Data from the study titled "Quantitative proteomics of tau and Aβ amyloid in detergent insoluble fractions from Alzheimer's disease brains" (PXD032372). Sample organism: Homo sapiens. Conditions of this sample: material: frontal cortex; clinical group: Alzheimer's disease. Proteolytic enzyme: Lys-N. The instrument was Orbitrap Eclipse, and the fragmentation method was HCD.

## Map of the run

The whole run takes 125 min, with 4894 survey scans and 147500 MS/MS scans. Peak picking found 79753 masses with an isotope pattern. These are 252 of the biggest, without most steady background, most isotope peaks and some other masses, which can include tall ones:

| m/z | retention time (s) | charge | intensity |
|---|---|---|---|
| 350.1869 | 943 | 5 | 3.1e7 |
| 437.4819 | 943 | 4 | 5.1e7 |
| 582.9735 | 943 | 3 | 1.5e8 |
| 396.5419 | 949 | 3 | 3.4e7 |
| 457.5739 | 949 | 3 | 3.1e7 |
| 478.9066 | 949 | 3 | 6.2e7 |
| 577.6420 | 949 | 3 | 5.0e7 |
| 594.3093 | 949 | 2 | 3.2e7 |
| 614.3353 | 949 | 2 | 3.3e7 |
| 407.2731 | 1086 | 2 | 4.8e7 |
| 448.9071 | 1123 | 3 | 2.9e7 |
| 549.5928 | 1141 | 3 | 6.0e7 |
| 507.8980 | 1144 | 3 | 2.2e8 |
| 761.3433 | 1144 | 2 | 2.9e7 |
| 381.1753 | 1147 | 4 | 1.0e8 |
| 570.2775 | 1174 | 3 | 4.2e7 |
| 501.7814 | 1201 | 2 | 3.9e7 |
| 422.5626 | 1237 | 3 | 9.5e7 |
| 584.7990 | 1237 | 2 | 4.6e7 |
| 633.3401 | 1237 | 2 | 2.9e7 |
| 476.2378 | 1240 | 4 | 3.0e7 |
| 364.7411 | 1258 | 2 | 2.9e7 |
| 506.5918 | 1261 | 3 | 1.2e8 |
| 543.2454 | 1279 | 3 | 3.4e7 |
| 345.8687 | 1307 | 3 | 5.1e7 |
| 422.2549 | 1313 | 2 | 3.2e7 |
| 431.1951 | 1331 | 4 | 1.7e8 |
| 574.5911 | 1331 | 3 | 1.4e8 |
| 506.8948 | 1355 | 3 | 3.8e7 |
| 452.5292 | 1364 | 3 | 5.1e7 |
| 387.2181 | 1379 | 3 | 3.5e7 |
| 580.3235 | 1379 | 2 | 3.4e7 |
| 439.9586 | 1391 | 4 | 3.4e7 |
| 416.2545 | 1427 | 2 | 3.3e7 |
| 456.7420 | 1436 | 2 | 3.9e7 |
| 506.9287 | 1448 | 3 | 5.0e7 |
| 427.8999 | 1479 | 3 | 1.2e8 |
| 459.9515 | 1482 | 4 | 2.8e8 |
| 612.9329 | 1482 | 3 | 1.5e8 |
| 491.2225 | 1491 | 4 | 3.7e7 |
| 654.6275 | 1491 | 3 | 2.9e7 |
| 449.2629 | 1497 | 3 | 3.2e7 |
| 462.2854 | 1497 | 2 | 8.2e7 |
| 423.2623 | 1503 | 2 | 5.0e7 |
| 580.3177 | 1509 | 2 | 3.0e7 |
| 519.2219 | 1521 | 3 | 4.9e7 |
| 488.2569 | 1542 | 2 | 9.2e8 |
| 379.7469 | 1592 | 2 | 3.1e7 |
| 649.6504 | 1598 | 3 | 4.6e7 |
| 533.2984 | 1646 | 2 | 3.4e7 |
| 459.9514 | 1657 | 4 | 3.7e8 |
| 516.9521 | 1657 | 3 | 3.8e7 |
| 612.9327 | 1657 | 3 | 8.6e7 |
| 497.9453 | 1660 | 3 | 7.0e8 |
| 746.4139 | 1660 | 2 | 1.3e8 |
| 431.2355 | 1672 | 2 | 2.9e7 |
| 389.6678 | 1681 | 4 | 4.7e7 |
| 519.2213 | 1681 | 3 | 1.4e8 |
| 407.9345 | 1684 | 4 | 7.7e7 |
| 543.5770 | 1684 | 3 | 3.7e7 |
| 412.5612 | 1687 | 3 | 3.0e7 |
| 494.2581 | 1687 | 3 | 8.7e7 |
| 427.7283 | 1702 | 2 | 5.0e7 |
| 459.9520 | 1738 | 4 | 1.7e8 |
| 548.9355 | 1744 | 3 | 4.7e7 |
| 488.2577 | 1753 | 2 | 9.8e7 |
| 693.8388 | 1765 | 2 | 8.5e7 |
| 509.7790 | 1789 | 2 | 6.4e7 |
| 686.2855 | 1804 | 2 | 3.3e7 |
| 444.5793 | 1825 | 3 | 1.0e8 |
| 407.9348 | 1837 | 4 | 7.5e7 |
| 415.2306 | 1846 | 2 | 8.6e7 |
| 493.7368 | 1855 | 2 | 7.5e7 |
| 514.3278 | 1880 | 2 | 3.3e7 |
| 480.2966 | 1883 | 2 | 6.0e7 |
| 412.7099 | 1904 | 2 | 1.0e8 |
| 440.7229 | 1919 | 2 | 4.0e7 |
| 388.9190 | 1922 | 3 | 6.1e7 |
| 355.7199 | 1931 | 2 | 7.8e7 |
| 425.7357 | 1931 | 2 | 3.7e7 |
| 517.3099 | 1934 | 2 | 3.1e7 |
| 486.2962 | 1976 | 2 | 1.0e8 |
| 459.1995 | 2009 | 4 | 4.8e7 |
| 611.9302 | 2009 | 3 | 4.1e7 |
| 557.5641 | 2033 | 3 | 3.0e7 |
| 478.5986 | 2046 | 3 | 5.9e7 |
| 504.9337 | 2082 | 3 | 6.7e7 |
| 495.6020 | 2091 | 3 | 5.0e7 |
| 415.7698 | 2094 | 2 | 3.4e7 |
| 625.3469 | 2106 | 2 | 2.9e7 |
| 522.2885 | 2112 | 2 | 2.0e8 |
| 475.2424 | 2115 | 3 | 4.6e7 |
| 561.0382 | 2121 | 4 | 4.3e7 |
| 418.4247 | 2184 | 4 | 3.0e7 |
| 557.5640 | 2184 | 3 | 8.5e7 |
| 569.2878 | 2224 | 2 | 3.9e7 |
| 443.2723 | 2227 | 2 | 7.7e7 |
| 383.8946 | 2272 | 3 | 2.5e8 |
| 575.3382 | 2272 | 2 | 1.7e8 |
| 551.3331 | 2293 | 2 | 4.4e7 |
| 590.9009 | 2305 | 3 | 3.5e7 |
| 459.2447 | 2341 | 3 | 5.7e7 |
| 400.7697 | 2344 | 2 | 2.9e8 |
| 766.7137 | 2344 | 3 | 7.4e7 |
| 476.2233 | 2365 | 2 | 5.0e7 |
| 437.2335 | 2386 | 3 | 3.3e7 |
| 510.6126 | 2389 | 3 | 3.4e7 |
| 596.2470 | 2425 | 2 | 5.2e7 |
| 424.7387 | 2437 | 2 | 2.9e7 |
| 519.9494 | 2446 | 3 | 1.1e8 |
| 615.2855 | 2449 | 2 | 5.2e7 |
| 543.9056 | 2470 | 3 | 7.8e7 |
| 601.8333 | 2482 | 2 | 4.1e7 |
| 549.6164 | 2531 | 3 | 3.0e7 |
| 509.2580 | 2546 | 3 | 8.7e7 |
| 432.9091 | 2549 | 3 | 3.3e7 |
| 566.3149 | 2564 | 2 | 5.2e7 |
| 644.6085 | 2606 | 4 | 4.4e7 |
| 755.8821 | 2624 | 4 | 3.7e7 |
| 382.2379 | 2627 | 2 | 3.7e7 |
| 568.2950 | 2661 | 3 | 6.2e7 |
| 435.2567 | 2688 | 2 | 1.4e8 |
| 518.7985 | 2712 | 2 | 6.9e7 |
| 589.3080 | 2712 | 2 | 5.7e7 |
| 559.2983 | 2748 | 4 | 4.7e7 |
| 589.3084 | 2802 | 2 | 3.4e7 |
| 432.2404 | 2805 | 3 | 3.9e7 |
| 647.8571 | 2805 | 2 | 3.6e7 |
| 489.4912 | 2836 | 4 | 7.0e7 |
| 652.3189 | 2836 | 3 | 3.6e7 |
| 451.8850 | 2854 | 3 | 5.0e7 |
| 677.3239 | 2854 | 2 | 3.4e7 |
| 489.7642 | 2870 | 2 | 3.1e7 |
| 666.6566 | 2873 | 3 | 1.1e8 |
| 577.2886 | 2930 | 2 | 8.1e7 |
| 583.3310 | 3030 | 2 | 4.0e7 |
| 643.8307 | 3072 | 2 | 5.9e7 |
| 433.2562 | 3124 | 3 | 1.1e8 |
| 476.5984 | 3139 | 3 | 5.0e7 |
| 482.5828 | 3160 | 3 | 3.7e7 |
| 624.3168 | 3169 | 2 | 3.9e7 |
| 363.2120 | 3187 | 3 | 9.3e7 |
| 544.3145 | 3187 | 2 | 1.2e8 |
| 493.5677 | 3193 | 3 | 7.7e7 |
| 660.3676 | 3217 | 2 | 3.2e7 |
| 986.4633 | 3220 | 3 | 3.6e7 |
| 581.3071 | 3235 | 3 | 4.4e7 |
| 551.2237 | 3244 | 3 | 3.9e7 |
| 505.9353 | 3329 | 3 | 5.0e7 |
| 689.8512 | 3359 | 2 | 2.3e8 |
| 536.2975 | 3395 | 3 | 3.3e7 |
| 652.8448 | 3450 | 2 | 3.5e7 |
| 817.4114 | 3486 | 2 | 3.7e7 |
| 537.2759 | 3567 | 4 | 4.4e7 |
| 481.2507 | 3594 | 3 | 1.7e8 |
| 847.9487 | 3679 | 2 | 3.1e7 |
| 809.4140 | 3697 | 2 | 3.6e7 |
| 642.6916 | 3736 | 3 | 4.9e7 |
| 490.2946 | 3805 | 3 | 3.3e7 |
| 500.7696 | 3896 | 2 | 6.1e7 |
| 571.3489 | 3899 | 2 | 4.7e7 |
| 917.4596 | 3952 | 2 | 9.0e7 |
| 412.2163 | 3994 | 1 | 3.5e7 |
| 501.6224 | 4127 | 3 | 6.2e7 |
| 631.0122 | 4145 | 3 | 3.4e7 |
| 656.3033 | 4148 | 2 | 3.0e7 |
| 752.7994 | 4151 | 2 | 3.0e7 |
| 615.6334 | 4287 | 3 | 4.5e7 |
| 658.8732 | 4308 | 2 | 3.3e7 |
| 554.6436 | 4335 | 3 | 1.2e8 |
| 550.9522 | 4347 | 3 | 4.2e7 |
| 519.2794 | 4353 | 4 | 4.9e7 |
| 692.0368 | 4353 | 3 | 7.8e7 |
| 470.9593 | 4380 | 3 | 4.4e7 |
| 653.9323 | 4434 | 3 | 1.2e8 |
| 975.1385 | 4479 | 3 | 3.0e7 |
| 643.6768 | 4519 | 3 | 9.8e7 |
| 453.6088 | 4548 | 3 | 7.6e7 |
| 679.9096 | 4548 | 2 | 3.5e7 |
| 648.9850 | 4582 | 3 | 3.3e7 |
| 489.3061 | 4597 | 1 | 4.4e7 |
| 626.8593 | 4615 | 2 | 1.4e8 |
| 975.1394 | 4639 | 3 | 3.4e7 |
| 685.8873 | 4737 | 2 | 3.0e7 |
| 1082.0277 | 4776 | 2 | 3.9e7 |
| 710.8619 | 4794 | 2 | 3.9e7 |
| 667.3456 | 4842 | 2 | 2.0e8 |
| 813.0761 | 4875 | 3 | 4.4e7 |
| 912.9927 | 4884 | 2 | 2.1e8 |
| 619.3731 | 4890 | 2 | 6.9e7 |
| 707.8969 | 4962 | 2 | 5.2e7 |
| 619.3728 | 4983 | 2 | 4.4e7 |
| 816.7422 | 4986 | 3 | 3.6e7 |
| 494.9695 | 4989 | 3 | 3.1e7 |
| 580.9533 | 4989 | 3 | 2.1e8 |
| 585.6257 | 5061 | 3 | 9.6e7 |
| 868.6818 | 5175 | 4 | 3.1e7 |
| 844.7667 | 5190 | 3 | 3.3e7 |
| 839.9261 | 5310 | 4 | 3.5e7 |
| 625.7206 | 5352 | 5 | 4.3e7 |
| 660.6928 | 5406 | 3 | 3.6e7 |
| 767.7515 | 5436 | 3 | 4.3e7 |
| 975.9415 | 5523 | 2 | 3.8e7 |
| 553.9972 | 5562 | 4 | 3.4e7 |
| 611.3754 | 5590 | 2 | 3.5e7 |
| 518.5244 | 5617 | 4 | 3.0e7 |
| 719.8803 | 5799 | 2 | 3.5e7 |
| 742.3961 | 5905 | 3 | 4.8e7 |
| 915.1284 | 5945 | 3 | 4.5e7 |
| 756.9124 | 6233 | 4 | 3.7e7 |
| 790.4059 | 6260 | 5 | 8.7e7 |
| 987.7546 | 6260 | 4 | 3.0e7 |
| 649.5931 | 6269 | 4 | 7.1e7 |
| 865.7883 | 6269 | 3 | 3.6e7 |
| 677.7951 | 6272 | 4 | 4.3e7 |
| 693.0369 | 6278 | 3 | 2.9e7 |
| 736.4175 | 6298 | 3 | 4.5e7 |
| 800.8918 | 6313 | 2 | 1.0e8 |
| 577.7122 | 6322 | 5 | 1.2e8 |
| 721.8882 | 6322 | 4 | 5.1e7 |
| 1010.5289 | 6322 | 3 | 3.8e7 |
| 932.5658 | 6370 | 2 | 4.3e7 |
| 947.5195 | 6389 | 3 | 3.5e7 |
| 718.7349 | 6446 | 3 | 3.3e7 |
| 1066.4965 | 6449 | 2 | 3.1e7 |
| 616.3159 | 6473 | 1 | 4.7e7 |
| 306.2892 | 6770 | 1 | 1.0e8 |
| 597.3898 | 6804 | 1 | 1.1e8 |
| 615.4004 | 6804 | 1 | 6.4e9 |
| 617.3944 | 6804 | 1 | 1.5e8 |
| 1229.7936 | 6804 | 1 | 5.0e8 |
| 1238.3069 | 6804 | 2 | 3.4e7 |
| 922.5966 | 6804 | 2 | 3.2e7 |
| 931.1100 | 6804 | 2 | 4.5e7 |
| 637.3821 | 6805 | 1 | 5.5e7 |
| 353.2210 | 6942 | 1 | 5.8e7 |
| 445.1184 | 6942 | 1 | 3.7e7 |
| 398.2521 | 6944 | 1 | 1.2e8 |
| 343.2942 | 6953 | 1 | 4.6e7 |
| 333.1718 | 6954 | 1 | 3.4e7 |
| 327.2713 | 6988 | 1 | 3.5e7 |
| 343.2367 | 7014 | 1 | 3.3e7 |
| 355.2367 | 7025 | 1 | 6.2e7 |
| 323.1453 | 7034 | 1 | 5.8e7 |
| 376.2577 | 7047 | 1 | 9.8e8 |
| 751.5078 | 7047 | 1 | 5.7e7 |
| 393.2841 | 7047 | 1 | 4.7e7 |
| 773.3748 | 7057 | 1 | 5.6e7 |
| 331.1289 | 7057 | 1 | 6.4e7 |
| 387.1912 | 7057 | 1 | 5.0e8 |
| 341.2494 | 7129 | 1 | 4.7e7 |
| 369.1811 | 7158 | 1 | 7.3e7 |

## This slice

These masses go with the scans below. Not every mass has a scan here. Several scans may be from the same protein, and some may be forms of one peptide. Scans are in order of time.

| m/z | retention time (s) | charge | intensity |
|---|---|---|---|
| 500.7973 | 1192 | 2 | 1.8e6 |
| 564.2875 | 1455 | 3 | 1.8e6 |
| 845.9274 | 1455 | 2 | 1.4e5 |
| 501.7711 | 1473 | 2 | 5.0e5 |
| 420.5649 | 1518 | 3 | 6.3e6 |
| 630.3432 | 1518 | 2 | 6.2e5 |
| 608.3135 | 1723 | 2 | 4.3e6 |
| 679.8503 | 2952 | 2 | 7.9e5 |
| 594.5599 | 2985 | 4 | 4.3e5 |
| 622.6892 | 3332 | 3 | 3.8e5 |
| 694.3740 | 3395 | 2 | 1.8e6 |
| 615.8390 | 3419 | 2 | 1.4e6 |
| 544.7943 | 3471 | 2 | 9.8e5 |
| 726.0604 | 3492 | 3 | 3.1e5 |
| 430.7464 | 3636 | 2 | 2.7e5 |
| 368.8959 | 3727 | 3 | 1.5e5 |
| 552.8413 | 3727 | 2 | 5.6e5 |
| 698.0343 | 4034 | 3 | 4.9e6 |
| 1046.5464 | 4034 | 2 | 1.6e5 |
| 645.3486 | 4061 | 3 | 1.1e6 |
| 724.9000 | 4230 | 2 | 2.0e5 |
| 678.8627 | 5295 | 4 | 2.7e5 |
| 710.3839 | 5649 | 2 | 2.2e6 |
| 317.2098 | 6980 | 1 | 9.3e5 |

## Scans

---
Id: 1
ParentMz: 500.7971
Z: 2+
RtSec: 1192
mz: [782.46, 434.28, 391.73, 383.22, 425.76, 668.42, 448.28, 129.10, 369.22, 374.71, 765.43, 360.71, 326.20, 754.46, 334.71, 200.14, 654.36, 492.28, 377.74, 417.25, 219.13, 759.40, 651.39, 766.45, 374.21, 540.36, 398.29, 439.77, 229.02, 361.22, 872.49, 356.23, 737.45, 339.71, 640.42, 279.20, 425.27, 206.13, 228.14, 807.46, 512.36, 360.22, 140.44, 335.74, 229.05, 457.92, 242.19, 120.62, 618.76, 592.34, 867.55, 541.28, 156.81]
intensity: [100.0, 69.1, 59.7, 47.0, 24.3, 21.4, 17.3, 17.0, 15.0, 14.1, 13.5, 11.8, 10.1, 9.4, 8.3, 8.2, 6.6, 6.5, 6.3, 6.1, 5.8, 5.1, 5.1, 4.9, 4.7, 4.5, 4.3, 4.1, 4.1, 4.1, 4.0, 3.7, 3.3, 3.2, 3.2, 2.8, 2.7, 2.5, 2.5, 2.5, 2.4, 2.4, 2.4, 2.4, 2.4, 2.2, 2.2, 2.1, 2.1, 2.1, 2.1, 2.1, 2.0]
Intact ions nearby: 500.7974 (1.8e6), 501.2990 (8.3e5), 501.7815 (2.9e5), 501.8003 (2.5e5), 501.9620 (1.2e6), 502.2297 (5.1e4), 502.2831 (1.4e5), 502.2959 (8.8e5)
Interpreted peaks: [(782.46, "b7"), (391.73, "b7++"), (383.22, "b7-NH3++"), (668.42, "b6"), (448.28, "b8++"), (765.43, "b7-NH3"), (326.20, "b6-NH3++"), (334.71, "b6++"), (200.14, "NI-CO internal"), (492.28, "precursor-NH3++"), (219.13, "y2"), (759.40, "y7"), (651.39, "b6-NH3"), (540.36, "b5"), (398.29, "b3"), (439.77, "b8-NH3++"), (872.49, "y8"), (640.42, "a6"), (228.14, "NI internal"), (512.36, "a5"), (242.19, "b2")]
Putative IDs:
  KIRAAQNIS	0.99
From: Prohibitin-2 (PHB2, Q99623)

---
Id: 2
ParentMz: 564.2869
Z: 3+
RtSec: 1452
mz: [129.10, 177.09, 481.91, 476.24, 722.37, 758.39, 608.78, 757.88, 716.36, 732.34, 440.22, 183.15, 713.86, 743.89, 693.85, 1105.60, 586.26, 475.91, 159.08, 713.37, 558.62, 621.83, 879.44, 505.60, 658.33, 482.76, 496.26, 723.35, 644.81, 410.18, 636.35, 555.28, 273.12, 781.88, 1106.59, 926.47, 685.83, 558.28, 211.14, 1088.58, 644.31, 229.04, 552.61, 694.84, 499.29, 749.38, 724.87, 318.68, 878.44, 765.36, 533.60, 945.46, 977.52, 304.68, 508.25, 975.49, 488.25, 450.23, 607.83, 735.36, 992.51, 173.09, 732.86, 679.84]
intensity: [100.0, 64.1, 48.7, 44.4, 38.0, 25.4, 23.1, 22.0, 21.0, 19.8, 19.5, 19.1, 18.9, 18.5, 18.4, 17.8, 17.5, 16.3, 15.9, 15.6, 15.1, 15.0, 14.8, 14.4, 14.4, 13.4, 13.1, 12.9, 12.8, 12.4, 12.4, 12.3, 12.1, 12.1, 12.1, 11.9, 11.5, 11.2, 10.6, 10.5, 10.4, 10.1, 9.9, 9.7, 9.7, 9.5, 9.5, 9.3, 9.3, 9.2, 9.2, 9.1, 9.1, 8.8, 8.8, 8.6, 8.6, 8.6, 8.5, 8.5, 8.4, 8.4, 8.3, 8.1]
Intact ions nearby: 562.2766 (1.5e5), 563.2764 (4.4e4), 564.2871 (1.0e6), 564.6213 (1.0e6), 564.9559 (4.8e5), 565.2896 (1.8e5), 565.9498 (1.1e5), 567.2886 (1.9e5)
Interpreted peaks: [(177.09, "y2"), (722.37, "b14++"), (758.39, "b15++ isotope"), (757.88, "b15++"), (732.34, "y15++"), (440.22, "b8++"), (713.86, "b14-NH3++"), (693.85, "b13++"), (1105.60, "b10"), (586.26, "y7"), (159.08, "y2-H2O"), (713.37, "b14-H2O++"), (558.62, "precursor-NH3+++"), (621.83, "b11++"), (879.44, "b8"), (723.35, "y15-H2O++"), (636.35, "b6"), (273.12, "GSGA internal"), (781.88, "y16++"), (926.47, "y10"), (558.28, "precursor-H2O+++"), (211.14, "b2-NH3"), (1088.58, "b10-NH3"), (499.29, "b5"), (749.38, "b15-NH3++"), (318.68, "b6++"), (975.49, "b9-NH3"), (488.25, "b9-NH3++"), (992.51, "b9"), (173.09, "AT internal")]
Putative IDs:
  KVAEAHENIIHGSGATG	0.99
From: Quinone oxidoreductase (CRYZ, Q08257)

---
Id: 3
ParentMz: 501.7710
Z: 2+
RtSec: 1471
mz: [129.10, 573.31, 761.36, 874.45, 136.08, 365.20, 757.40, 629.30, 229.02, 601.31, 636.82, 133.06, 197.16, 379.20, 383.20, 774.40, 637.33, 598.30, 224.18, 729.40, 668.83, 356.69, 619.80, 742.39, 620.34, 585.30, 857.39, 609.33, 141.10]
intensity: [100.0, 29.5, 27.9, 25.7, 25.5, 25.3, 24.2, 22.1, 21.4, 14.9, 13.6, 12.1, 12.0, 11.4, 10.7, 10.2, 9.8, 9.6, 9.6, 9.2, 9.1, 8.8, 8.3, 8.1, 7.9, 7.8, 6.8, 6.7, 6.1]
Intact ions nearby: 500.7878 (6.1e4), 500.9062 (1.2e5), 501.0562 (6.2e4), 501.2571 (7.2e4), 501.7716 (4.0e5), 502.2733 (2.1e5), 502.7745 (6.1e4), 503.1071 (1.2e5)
Interpreted peaks: [(761.36, "y6"), (874.45, "y7"), (136.08, "imm(Y)"), (757.40, "b6"), (133.06, "y1"), (379.20, "b6++"), (383.20, "y3"), (598.30, "y5"), (224.18, "b2-H2O"), (729.40, "a6"), (620.34, "b5")]
Putative IDs:
  KLYNTHLN	0.99
From: Unconventional myosin-Va (MYO5A, Q9Y4I1)

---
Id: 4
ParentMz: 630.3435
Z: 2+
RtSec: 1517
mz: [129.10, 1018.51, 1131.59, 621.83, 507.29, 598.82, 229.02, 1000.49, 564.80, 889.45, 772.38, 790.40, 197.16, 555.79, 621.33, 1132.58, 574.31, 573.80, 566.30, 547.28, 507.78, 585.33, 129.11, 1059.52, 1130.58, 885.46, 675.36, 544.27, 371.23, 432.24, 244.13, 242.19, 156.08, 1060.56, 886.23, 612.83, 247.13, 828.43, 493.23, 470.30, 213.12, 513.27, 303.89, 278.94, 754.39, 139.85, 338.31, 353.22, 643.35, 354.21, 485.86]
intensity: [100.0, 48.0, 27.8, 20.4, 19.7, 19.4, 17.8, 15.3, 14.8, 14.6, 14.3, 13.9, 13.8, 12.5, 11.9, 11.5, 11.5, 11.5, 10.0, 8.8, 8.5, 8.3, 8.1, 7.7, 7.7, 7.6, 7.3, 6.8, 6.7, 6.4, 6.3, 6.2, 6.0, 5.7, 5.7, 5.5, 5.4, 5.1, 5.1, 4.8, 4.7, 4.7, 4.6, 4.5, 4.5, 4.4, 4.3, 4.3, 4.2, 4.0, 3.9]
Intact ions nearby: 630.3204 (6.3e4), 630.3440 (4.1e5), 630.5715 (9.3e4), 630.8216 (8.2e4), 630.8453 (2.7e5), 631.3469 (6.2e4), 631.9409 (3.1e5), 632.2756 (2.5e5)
Interpreted peaks: [(1018.51, "y9"), (1131.59, "y10"), (621.83, "precursor-NH3++"), (507.29, "b9++"), (1000.49, "y9-H2O"), (564.80, "b10++"), (889.45, "y8"), (772.38, "y7-H2O"), (790.40, "y7"), (555.79, "b10-H2O++"), (566.30, "y10++"), (547.28, "y5"), (585.33, "b5"), (885.46, "b8"), (675.36, "y6"), (371.23, "b3"), (432.24, "y4"), (244.13, "DK internal"), (242.19, "b2"), (247.13, "y2"), (828.43, "b7"), (470.30, "b4"), (353.22, "b3-H2O"), (354.21, "b3-NH3")]
Putative IDs:
  KIEVDKN(deam)GKDL	0.99
From: Versican core protein (VCAN, P13611)

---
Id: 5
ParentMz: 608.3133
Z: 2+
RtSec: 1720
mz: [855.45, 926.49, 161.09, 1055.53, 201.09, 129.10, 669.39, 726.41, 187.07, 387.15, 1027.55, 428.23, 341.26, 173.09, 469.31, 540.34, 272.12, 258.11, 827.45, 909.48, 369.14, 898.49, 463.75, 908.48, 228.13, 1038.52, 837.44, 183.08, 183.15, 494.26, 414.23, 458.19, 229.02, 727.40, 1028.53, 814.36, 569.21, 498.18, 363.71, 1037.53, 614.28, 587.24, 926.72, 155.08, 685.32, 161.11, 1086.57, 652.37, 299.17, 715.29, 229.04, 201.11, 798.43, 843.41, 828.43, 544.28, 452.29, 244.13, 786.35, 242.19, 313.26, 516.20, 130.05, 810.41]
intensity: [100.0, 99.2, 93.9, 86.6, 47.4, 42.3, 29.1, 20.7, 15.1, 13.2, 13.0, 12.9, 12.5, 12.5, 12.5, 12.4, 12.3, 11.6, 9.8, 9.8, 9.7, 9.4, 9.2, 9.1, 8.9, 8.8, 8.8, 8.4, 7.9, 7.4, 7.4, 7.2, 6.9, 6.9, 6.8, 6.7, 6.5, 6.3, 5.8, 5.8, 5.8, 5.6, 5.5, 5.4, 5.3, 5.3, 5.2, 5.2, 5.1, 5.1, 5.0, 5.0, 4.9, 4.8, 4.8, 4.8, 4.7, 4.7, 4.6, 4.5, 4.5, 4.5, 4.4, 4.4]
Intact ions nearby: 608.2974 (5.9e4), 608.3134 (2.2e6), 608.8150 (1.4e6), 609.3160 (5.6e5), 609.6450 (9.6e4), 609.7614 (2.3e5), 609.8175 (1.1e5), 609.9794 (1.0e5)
Interpreted peaks: [(855.45, "b8"), (926.49, "b9"), (161.09, "y2"), (1055.53, "b10"), (201.09, "AE internal"), (669.39, "b6"), (726.41, "b7"), (187.07, "EG internal"), (387.15, "AEGE internal"), (428.23, "b8++"), (341.26, "b3"), (173.09, "AE-CO internal"), (469.31, "b4"), (540.34, "b5"), (272.12, "y3-H2O"), (258.11, "AEG internal"), (827.45, "a8"), (909.48, "b9-NH3"), (898.49, "a9"), (463.75, "b9++"), (908.48, "b9-H2O"), (228.13, "VQ internal"), (1038.52, "b10-NH3"), (837.44, "b8-H2O"), (183.08, "AE-H2O internal"), (363.71, "b7++"), (1037.53, "b10-H2O"), (652.37, "b6-NH3"), (299.17, "VQA internal"), (452.29, "b4-NH3"), (242.19, "b2"), (313.26, "a3")]
Putative IDs:
  KIVQAEGEAEAA	0.99
From: Prohibitin-2 (PHB2, Q99623)

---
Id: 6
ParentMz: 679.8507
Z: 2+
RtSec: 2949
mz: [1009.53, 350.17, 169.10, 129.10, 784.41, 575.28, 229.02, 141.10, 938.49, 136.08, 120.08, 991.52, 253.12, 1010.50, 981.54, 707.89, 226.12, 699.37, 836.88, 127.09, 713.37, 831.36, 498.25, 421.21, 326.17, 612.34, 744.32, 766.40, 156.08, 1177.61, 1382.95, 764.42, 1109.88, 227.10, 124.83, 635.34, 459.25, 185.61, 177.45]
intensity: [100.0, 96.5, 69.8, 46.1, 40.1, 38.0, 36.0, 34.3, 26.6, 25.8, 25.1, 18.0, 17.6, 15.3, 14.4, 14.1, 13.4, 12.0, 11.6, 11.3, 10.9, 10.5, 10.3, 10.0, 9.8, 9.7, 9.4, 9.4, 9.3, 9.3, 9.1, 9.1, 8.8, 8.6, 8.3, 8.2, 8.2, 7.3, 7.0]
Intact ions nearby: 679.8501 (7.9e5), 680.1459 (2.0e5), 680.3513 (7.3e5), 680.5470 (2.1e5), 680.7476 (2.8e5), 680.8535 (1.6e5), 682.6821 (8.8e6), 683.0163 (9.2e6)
Interpreted peaks: [(1009.53, "b11"), (350.17, "y3"), (169.10, "AP internal"), (784.41, "b8"), (575.28, "y6"), (141.10, "AP-CO internal"), (938.49, "b10"), (136.08, "imm(Y)"), (991.52, "b11-H2O"), (253.12, "y2"), (981.54, "a11"), (226.12, "APG internal"), (713.37, "b7"), (498.25, "PEVTA internal"), (421.21, "y4"), (326.17, "PEV internal"), (612.34, "b6"), (766.40, "b8-H2O"), (1177.61, "b13")]
Putative IDs:
  KSAPEVTAPGAPAY	0.99
From: Unconventional myosin-Va (MYO5A, Q9Y4I1)

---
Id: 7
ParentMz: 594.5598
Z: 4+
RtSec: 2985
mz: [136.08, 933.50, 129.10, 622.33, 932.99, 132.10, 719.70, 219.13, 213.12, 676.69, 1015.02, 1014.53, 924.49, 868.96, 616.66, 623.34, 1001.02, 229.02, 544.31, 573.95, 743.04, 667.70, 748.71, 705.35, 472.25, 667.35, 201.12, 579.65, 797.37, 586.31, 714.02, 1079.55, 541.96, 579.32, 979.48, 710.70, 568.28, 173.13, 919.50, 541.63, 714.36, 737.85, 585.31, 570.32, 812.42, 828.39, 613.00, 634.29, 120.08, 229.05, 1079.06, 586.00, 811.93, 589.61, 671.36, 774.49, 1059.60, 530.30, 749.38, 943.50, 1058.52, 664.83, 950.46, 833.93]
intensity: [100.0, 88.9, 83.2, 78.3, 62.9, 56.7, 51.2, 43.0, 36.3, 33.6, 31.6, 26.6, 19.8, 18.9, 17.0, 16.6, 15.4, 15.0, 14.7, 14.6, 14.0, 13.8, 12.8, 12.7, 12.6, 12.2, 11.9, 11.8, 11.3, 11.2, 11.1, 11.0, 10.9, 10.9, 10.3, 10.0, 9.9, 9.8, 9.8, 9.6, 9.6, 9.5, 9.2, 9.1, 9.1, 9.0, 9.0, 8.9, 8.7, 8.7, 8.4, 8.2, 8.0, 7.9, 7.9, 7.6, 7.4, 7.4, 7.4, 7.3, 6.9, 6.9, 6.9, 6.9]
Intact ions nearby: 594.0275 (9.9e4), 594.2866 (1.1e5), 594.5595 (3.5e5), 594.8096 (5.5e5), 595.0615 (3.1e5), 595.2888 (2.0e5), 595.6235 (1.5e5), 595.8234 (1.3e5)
Interpreted peaks: [(136.08, "imm(Y)"), (933.50, "b16++ isotope"), (622.33, "b16+++"), (932.99, "b16++"), (132.10, "y1"), (719.70, "b18+++"), (219.13, "y2"), (676.69, "b17+++"), (1014.53, "b17++"), (924.49, "b16-NH3++"), (748.71, "b19+++"), (201.12, "y2-H2O"), (586.31, "b5"), (1079.55, "b9-NH3"), (541.96, "b14+++ isotope"), (579.32, "b15+++"), (541.63, "b14+++"), (1079.06, "b18++"), (811.93, "b14++")]
Putative IDs:
  KAKEEERPQIRGAELEYESL	0.90
From: Unconventional myosin-Va (MYO5A, Q9Y4I1)

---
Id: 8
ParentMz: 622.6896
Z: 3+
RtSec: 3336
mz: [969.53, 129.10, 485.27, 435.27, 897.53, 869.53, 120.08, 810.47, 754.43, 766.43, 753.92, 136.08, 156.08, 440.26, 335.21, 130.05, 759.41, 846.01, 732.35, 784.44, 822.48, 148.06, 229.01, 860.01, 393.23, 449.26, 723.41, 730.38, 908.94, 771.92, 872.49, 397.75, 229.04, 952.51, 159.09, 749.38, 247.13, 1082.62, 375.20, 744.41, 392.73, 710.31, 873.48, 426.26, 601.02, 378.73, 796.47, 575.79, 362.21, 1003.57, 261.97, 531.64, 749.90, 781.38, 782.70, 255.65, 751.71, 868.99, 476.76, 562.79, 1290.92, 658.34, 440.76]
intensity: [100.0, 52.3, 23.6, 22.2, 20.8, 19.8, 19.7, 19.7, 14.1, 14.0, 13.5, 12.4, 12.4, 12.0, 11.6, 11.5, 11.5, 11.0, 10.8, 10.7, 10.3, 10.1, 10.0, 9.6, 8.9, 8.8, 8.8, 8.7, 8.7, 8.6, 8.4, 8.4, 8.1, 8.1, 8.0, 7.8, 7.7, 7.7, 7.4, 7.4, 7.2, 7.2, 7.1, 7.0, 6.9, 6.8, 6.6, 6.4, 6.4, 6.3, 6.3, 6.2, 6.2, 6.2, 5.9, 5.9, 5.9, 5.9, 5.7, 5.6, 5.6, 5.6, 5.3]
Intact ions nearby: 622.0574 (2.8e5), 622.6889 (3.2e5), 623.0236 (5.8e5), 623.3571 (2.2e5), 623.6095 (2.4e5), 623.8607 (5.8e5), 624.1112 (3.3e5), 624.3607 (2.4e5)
Interpreted peaks: [(969.53, "y8"), (485.27, "y8++"), (897.53, "b8"), (869.53, "a8"), (810.47, "b14++"), (754.43, "b13++ isotope"), (766.43, "b7-H2O"), (753.92, "b13++"), (440.26, "b8-H2O++"), (130.05, "y1-H2O"), (759.41, "y6"), (784.44, "b7"), (148.06, "y1"), (860.01, "b15++"), (449.26, "b8++"), (723.41, "PLNREL internal"), (872.49, "y7"), (952.51, "y8-NH3"), (247.13, "y2"), (1082.62, "y9"), (392.73, "b7++"), (476.76, "y8-NH3++"), (440.76, "b8-NH3++")]
Putative IDs:
  KRQGNLSLPLNRELVE	0.90
From: NAD kinase 2, mitochondrial (NADK2, Q4G0N4)

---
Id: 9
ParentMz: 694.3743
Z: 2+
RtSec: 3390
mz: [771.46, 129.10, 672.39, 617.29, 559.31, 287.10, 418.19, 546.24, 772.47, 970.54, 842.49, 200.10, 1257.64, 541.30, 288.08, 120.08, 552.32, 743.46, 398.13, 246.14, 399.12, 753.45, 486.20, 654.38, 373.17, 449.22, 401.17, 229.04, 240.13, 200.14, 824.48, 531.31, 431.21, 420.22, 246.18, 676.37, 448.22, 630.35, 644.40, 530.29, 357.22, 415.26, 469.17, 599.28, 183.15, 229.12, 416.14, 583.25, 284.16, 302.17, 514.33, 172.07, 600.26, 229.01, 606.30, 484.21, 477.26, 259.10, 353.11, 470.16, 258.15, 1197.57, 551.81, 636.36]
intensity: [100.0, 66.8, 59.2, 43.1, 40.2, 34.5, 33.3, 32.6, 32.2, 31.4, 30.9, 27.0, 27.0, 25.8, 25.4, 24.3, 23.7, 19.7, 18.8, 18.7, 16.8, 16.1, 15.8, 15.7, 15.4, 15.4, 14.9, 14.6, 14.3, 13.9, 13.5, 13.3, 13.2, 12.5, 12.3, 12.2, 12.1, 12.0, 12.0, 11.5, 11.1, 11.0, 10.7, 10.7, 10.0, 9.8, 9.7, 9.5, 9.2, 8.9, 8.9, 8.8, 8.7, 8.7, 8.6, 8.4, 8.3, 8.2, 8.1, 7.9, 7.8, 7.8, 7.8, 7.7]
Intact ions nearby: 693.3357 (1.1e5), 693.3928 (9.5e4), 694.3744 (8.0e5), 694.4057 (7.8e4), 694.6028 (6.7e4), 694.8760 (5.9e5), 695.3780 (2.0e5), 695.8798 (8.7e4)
Interpreted peaks: [(771.46, "b7"), (672.39, "b6"), (617.29, "y6"), (559.31, "b5"), (287.10, "N(deam)GN internal"), (418.19, "y4"), (546.24, "y5"), (970.54, "b9"), (842.49, "b8"), (200.10, "AQ internal"), (541.30, "b5-H2O"), (743.46, "a7"), (246.14, "y2"), (753.45, "b7-H2O"), (654.38, "b6-H2O"), (401.17, "y4-NH3"), (240.13, "b2-H2O"), (824.48, "b8-H2O"), (531.31, "a5"), (431.21, "ETTV internal"), (644.40, "a6"), (229.12, "y2-NH3"), (284.16, "TTV-H2O internal"), (302.17, "TTV internal"), (172.07, "GN internal"), (600.26, "y6-NH3"), (258.15, "b2")]
Putative IDs:
  KETTVLVAQN(deam)GNI	0.90
From: Versican core protein (VCAN, P13611)

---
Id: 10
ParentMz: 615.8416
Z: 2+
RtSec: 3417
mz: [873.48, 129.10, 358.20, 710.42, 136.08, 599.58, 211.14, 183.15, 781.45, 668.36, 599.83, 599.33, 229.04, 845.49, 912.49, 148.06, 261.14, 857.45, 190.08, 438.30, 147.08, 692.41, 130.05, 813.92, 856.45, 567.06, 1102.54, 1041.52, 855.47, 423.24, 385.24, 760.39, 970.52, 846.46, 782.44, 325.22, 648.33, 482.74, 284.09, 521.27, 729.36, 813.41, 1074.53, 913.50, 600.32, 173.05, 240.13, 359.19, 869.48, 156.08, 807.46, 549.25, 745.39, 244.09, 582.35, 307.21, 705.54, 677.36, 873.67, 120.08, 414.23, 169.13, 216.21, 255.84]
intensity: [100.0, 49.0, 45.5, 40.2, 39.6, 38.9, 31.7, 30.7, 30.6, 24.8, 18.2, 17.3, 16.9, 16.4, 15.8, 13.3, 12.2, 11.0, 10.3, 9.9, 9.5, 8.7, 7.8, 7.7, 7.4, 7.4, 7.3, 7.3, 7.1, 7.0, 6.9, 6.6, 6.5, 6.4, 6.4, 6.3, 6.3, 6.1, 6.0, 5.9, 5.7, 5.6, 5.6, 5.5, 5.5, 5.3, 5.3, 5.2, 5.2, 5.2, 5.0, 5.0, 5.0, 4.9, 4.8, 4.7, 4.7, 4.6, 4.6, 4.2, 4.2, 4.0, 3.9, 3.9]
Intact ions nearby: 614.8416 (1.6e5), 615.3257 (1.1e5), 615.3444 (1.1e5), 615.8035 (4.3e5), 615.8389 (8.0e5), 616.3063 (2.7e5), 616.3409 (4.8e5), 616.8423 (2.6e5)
Interpreted peaks: [(873.48, "b8"), (358.20, "y3"), (710.42, "b7"), (136.08, "imm(Y)"), (845.49, "a8"), (148.06, "y1"), (261.14, "y2"), (438.30, "b4"), (692.41, "b7-H2O"), (130.05, "y1-H2O"), (856.45, "b8-NH3"), (855.47, "b8-H2O"), (325.22, "b3"), (521.27, "y4"), (307.21, "b3-H2O")]
Putative IDs:
  KPVIGSQYPLE	0.99
From: Quinone oxidoreductase (CRYZ, Q08257)

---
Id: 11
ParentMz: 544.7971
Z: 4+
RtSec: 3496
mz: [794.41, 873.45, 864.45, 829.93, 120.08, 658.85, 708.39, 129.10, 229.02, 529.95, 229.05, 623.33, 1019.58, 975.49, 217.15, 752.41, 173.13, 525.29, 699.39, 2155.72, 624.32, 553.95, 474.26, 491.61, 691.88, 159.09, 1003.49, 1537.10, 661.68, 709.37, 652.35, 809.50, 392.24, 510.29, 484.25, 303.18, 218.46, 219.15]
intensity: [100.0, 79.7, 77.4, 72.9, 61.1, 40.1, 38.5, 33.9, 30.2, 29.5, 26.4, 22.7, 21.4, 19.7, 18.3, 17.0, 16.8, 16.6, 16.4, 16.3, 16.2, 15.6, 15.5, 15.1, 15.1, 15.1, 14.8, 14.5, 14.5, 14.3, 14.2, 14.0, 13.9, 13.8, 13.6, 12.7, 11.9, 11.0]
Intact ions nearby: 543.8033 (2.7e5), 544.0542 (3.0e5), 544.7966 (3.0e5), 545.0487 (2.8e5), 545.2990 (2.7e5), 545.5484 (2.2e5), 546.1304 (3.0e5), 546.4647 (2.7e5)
Interpreted peaks: [(794.41, "b15++"), (873.45, "b17++"), (864.45, "b17-H2O++"), (829.93, "b16++"), (658.85, "b12++"), (708.39, "b13++"), (529.95, "b15+++"), (623.33, "b11++"), (1019.58, "b9"), (217.15, "y2"), (699.39, "b13-H2O++"), (491.61, "b14+++"), (510.29, "b9++")]
Putative IDs:
  KGRVSVPTH(cam)PEAVGDASLTVV	0.30
  anything else	0.70
From: Versican core protein (VCAN, P13611), if the peptide is right

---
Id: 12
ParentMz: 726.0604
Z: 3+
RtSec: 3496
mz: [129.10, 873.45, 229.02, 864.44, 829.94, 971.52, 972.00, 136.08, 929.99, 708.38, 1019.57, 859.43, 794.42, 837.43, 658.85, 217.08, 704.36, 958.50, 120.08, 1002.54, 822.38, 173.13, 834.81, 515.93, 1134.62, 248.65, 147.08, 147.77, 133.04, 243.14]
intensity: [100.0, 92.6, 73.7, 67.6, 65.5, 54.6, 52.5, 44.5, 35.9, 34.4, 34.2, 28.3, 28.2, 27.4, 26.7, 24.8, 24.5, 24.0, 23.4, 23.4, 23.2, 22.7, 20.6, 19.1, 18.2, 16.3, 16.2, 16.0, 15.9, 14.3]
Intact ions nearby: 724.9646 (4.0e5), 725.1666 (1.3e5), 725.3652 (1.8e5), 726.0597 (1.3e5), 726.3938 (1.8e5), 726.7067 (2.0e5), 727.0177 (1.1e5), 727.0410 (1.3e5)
Interpreted peaks: [(873.45, "b17++"), (864.44, "b17-H2O++"), (829.94, "b16++"), (971.52, "b19-H2O++"), (972.00, "b19-NH3++"), (929.99, "b18++"), (708.38, "b13++"), (1019.57, "b9"), (859.43, "y17-H2O++"), (794.42, "b15++"), (658.85, "b12++"), (1002.54, "b9-NH3")]
Putative IDs:
  KGRVSVPTH(cam)PEAVGDASLTVV	0.35
  anything else	0.65
From: Versican core protein (VCAN, P13611), if the peptide is right

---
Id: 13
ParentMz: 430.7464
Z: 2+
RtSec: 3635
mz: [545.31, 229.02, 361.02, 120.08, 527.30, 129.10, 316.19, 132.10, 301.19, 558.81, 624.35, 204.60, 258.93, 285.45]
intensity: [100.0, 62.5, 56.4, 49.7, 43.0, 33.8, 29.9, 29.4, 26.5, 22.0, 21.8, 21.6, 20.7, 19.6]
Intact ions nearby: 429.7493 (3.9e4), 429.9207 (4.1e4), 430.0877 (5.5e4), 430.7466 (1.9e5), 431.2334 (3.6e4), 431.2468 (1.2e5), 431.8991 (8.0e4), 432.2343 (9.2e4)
Interpreted peaks: [(545.31, "b5"), (120.08, "imm(F)"), (527.30, "b5-H2O"), (316.19, "y3"), (132.10, "y1"), (301.19, "b3"), (624.35, "b6-H2O")]
Putative IDs:
  KATPFPSL	0.65
  anything else	0.35
From: MAP kinase-activating death domain protein (MADD, Q8WXG6), if the peptide is right

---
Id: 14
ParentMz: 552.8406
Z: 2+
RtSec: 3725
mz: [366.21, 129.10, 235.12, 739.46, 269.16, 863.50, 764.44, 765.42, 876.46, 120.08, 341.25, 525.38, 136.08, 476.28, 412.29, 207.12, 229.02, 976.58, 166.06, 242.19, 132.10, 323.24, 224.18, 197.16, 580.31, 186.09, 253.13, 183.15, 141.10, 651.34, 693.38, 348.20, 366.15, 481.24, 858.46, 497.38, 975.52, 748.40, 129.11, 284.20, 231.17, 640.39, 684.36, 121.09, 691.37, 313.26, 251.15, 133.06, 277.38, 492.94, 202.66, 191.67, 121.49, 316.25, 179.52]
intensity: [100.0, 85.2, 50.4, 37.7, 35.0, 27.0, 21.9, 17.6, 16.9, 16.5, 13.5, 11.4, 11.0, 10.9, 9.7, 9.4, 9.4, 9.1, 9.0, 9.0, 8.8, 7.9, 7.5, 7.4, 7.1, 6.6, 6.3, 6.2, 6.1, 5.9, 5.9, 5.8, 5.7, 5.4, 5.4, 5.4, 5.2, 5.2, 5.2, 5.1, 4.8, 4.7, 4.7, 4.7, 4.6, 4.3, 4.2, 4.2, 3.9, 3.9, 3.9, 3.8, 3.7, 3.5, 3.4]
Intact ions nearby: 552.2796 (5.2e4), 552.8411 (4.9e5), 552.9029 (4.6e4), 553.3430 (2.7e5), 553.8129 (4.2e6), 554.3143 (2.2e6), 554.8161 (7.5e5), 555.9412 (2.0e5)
Interpreted peaks: [(366.21, "y3"), (235.12, "PH internal"), (739.46, "b7"), (269.16, "y2"), (863.50, "y8"), (764.44, "y7"), (341.25, "b3"), (525.38, "b5"), (412.29, "b4"), (207.12, "PH-CO internal"), (976.58, "y9"), (242.19, "b2"), (132.10, "y1"), (323.24, "b3-H2O"), (224.18, "b2-H2O"), (580.31, "y5"), (693.38, "y6"), (348.20, "y3-H2O"), (481.24, "y4"), (497.38, "a5"), (284.20, "LVA internal"), (313.26, "a3"), (251.15, "y2-H2O")]
Putative IDs:
  KLVAIVDPHI	0.99
From: Neutral alpha-glucosidase AB (GANAB, Q14697)
Likely interfering peptide: KSFLSQGQVL, 2+, precursor 553.81. Ions: y2 231.17, b4 476.28, b6 691.37, b7 748.40, b8 876.46, b9 975.52

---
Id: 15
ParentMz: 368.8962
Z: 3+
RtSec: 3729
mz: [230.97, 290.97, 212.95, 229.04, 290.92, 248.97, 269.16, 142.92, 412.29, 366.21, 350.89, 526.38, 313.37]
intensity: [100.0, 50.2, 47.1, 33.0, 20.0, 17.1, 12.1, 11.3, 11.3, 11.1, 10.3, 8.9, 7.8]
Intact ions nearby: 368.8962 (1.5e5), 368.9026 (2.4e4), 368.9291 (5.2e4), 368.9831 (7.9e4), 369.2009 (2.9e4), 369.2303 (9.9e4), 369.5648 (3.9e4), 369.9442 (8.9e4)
Same neutral mass as scan 14, at another charge and at about the same time. Shared peaks include scan 14's b4, y2 and y3.
Interpreted peaks: [(269.16, "y2"), (412.29, "b4"), (366.21, "y3")]
Putative IDs:
  KLVAIVDPHI	0.90
From: Neutral alpha-glucosidase AB (GANAB, Q14697)

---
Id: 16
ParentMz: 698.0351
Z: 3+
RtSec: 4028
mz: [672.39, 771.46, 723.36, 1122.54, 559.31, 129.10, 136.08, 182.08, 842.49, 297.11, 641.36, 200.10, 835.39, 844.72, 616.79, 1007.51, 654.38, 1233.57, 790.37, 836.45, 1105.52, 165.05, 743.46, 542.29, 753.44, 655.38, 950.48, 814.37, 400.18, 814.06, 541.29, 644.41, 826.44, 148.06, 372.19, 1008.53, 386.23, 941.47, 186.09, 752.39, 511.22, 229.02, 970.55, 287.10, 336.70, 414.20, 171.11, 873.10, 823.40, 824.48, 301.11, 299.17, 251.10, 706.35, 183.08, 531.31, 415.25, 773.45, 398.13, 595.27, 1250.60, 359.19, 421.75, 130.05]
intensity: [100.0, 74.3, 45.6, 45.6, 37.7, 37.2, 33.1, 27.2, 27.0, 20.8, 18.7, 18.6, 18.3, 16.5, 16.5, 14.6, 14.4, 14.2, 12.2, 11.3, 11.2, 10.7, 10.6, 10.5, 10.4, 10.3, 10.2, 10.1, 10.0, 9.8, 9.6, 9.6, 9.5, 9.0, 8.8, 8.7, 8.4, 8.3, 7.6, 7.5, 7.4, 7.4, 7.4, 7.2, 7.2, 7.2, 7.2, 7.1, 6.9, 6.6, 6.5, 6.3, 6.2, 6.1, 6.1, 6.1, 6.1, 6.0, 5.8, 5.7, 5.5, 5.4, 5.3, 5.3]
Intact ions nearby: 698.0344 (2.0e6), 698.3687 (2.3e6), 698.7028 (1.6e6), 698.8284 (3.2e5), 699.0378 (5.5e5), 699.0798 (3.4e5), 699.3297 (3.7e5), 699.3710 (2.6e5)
Relative to scan 9, the neutral mass is about 704.35 Da heavier. The peaks in common include that scan's b5, b6, b7, b8 and b9. Shifted by that mass: scan 9's y2 to 950.48 (y8 here), y4 to 1122.54 (y10 here), y5 to 1250.60 (y11 here).
Interpreted peaks: [(672.39, "b6"), (771.46, "b7"), (723.36, "y6"), (1122.54, "y10"), (559.31, "b5"), (136.08, "imm(Y)"), (182.08, "y1"), (842.49, "b8"), (297.11, "y2"), (200.10, "AQ internal"), (616.79, "y11-H2O++"), (1007.51, "y9"), (654.38, "b6-H2O"), (1233.57, "y11-NH3"), (836.45, "y7"), (1105.52, "y10-NH3"), (743.46, "a7"), (753.44, "b7-H2O"), (950.48, "y8"), (400.18, "N(deam)GNI internal"), (541.29, "b5-H2O"), (386.23, "b7++"), (186.09, "GQ internal"), (970.55, "b9"), (287.10, "N(deam)GN internal"), (336.70, "b6++"), (414.20, "VAQN(deam) internal"), (171.11, "VA internal"), (824.48, "b8-H2O"), (301.11, "QN(deam)G internal"), (299.17, "VAQ internal"), (531.31, "a5"), (415.25, "TTVL internal"), (595.27, "y5"), (1250.60, "y11"), (359.19, "b3"), (421.75, "b8++")]
Putative IDs:
  KETTVLVAQN(deam)GNIKIGQDY	0.98
From: Versican core protein (VCAN, P13611)

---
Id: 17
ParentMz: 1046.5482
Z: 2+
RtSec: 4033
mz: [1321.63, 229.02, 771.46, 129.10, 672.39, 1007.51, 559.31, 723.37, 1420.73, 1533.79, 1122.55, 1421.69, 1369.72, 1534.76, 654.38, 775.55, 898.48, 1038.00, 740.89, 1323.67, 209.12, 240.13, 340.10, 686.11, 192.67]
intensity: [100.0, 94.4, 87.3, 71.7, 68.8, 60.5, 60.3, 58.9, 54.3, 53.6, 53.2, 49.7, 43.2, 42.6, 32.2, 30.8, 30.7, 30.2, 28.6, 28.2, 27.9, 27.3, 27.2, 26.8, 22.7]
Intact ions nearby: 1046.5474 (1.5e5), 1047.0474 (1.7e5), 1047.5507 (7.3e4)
Same neutral mass as scan 16, in a different charge state and at about the same time. Recurring here: that scan's b5, b6, b7, y6, y9 and y10.
Interpreted peaks: [(1321.63, "y12"), (771.46, "b7"), (672.39, "b6"), (1007.51, "y9"), (559.31, "b5"), (723.37, "y6"), (1420.73, "y13"), (1533.79, "y14"), (1122.55, "y10"), (1369.72, "b13"), (654.38, "b6-H2O"), (898.48, "b17++"), (240.13, "b2-H2O")]
Putative IDs:
  KETTVLVAQN(deam)GNIKIGQDY	0.90
From: Versican core protein (VCAN, P13611)

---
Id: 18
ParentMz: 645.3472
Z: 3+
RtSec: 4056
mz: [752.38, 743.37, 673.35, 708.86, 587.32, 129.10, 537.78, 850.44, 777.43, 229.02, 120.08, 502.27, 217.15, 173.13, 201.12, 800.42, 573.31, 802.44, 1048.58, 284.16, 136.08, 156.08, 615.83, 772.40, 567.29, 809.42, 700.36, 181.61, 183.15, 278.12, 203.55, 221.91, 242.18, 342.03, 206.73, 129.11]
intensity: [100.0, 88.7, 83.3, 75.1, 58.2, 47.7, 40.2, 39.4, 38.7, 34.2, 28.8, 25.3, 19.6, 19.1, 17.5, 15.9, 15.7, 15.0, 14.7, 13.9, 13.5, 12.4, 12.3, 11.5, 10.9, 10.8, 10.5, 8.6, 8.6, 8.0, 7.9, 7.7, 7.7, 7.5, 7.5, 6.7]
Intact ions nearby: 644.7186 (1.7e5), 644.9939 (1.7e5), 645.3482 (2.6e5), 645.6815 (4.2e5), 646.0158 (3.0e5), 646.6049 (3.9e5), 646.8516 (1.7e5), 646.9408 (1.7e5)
Interpreted peaks: [(752.38, "b15++"), (743.37, "b15-H2O++"), (673.35, "b13++"), (708.86, "b14++"), (587.32, "b11++"), (537.78, "b10++"), (850.44, "b17-H2O++"), (777.43, "b7"), (120.08, "b2-NH3++"), (502.27, "b9++"), (217.15, "y2"), (173.13, "SL-CO internal"), (201.12, "SL internal"), (800.42, "b16-NH3++"), (284.16, "SVP internal"), (615.83, "b12++"), (129.11, "a1")]
Putative IDs:
  RVSVPTHPEAVGDASLTVV	0.99
From: Versican core protein (VCAN, P13611)

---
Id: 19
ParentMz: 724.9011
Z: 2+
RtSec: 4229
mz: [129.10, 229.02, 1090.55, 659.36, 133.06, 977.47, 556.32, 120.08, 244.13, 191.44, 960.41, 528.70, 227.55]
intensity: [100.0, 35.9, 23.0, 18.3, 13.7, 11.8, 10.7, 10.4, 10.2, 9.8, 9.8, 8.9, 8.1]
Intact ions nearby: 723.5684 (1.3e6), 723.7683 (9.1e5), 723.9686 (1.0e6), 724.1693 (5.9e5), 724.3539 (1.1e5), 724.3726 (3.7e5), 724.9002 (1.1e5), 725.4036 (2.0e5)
Interpreted peaks: [(1090.55, "b9"), (659.36, "b11++"), (977.47, "b8"), (120.08, "imm(F)"), (244.13, "b2"), (960.41, "b8-NH3")]
Putative IDs:
  KDTVFEEQIKVL	0.90
From: Unconventional myosin-Va (MYO5A, Q9Y4I1)

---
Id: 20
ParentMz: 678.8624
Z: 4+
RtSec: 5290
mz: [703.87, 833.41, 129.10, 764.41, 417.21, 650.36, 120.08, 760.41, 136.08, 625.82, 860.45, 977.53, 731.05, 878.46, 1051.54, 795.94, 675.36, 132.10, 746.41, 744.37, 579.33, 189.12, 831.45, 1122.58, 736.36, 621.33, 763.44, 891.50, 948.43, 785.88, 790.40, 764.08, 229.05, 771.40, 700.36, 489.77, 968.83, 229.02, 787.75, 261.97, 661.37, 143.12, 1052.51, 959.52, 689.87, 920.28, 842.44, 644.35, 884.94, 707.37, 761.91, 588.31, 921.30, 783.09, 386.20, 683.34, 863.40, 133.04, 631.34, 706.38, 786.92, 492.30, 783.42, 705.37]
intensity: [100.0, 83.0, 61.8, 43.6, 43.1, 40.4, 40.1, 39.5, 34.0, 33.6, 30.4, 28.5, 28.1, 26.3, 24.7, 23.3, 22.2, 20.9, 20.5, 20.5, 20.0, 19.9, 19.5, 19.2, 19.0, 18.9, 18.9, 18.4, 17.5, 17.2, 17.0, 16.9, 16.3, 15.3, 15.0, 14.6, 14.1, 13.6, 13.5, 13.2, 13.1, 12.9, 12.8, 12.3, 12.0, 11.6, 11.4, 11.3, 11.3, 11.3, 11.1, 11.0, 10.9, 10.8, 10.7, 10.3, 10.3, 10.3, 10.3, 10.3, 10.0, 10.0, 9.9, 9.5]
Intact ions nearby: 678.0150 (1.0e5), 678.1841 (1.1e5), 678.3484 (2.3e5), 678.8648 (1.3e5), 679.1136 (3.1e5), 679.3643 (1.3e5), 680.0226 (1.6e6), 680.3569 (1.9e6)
Interpreted peaks: [(703.87, "b16++"), (764.41, "b24+++ isotope"), (650.36, "y6"), (120.08, "b3-H2O++"), (760.41, "b17++"), (136.08, "imm(Y)"), (625.82, "b14++"), (1051.54, "y9"), (795.94, "b18++"), (675.36, "b15++"), (132.10, "y1"), (746.41, "y7-NH3"), (579.33, "y5"), (189.12, "y2"), (831.45, "b19++"), (1122.58, "y10"), (763.44, "y7"), (891.50, "y8"), (764.08, "b24+++"), (489.77, "b10++"), (787.75, "b25+++"), (588.31, "b13-H2O++"), (386.20, "b4"), (133.04, "imm(C(cam))"), (786.92, "b18-H2O++")]
Putative IDs:
  KAGESVLVHGASGGVGLAAC(cam)QIARAYGL	0.99
From: Quinone oxidoreductase (CRYZ, Q08257)

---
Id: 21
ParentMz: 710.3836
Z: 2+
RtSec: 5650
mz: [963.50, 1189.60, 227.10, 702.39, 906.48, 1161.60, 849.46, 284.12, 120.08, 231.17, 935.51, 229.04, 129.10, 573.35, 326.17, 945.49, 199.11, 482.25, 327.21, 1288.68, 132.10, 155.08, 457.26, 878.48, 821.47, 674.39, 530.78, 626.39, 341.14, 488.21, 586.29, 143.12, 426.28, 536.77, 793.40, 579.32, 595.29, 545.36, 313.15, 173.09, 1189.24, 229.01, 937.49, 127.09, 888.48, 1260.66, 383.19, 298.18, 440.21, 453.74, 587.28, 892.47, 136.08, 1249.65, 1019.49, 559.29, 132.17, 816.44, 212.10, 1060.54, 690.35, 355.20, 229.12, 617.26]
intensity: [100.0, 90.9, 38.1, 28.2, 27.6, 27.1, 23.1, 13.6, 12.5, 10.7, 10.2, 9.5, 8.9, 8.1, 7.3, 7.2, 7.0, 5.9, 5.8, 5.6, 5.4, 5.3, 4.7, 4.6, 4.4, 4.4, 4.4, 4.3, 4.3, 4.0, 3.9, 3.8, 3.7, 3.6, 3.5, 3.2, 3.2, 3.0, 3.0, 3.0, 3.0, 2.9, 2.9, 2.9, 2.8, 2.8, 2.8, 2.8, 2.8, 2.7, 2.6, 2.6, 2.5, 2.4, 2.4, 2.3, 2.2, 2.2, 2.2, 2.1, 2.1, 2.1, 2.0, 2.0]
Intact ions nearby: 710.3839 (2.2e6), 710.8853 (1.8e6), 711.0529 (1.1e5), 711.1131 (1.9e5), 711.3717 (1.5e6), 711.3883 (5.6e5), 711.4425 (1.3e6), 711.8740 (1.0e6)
Interpreted peaks: [(963.50, "b9"), (1189.60, "b11"), (227.10, "PE internal"), (702.39, "b6"), (906.48, "b8"), (1161.60, "a11"), (849.46, "b7"), (284.12, "GPE internal"), (120.08, "imm(F)"), (231.17, "y2"), (935.51, "a9"), (573.35, "b5"), (326.17, "PEV internal"), (945.49, "b9-H2O"), (199.11, "PE-CO internal"), (482.25, "b9++"), (327.21, "b3"), (1288.68, "b12"), (132.10, "y1"), (155.08, "GP internal"), (457.26, "y4"), (878.48, "a8"), (821.47, "a7"), (674.39, "a6"), (530.78, "b10++"), (341.14, "GGPE internal"), (586.29, "b11-H2O++"), (143.12, "a2"), (426.28, "b4"), (595.29, "b11++"), (545.36, "a5"), (127.09, "GP-CO internal"), (888.48, "b8-H2O"), (1260.66, "a12"), (383.19, "GPEV internal"), (453.74, "b8++"), (1249.65, "y11"), (212.10, "GGP internal"), (1060.54, "b10"), (229.12, "EV internal")]
Putative IDs:
  AVRVFEFGGPEVL	0.99
From: Quinone oxidoreductase (CRYZ, Q08257)

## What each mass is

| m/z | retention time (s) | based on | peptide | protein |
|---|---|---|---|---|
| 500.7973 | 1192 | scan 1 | KIRAAQNIS | PHB2 |
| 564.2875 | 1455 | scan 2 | KVAEAHENIIHGSGATG | CRYZ |
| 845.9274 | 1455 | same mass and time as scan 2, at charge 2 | KVAEAHENIIHGSGATG | CRYZ |
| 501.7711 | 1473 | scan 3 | KLYNTHLN | MYO5A |
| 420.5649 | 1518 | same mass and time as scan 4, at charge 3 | KIEVDKN(deam)GKDL | VCAN |
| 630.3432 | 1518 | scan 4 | KIEVDKN(deam)GKDL | VCAN |
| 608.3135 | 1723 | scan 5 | KIVQAEGEAEAA | PHB2 |
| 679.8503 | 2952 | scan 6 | KSAPEVTAPGAPAY | MYO5A |
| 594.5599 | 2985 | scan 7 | KAKEEERPQIRGAELEYESL | MYO5A |
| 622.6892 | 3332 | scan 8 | KRQGNLSLPLNRELVE | NADK2 |
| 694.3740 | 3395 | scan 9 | KETTVLVAQN(deam)GNI | VCAN |
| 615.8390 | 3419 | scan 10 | KPVIGSQYPLE | CRYZ |
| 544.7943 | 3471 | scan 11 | KGRVSVPTH(cam)PEAVGDASLTVV (only a guess) | VCAN, if the peptide is right |
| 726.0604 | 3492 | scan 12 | KGRVSVPTH(cam)PEAVGDASLTVV (only a guess) | VCAN, if the peptide is right |
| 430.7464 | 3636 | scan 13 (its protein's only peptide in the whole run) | KATPFPSL (uncertain) | MADD, if the peptide is right (rests on one peptide) |
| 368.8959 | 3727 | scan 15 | KLVAIVDPHI | GANAB |
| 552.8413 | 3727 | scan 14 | KLVAIVDPHI | GANAB |
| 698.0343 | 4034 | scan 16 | KETTVLVAQN(deam)GNIKIGQDY | VCAN |
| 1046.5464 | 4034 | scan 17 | KETTVLVAQN(deam)GNIKIGQDY | VCAN |
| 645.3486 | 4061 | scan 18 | RVSVPTHPEAVGDASLTVV | VCAN |
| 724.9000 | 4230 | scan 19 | KDTVFEEQIKVL | MYO5A |
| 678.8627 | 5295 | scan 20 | KAGESVLVHGASGGVGLAAC(cam)QIARAYGL | CRYZ |
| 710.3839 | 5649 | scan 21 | AVRVFEFGGPEVL | CRYZ |
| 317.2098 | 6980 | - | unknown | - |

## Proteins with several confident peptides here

- Scans 1 and 5: 2 peptides of Prohibitin-2 (PHB2, Q99623). These scans cover residues 224-235 and 253-261 of its 299 residues.
- Scans 2, 10, 20 and 21: 4 peptides of Quinone oxidoreductase (CRYZ, Q08257). These scans cover residues 10-22, 147-174 and 296-323 of its 329 residues.
- Scans 3, 6, 7 and 19: 4 peptides of Unconventional myosin-Va (MYO5A, Q9Y4I1). These scans cover residues 526-533, 569-580, 1187-1206 and 1232-1245 of its 1855 residues.
- Scans 4, 9, 16, 17 and 18: 4 peptides of Versican core protein (VCAN, P13611). These scans cover residues 68-97 and 100-118 of its 3396 residues. Scans 11 and 12 may belong here too.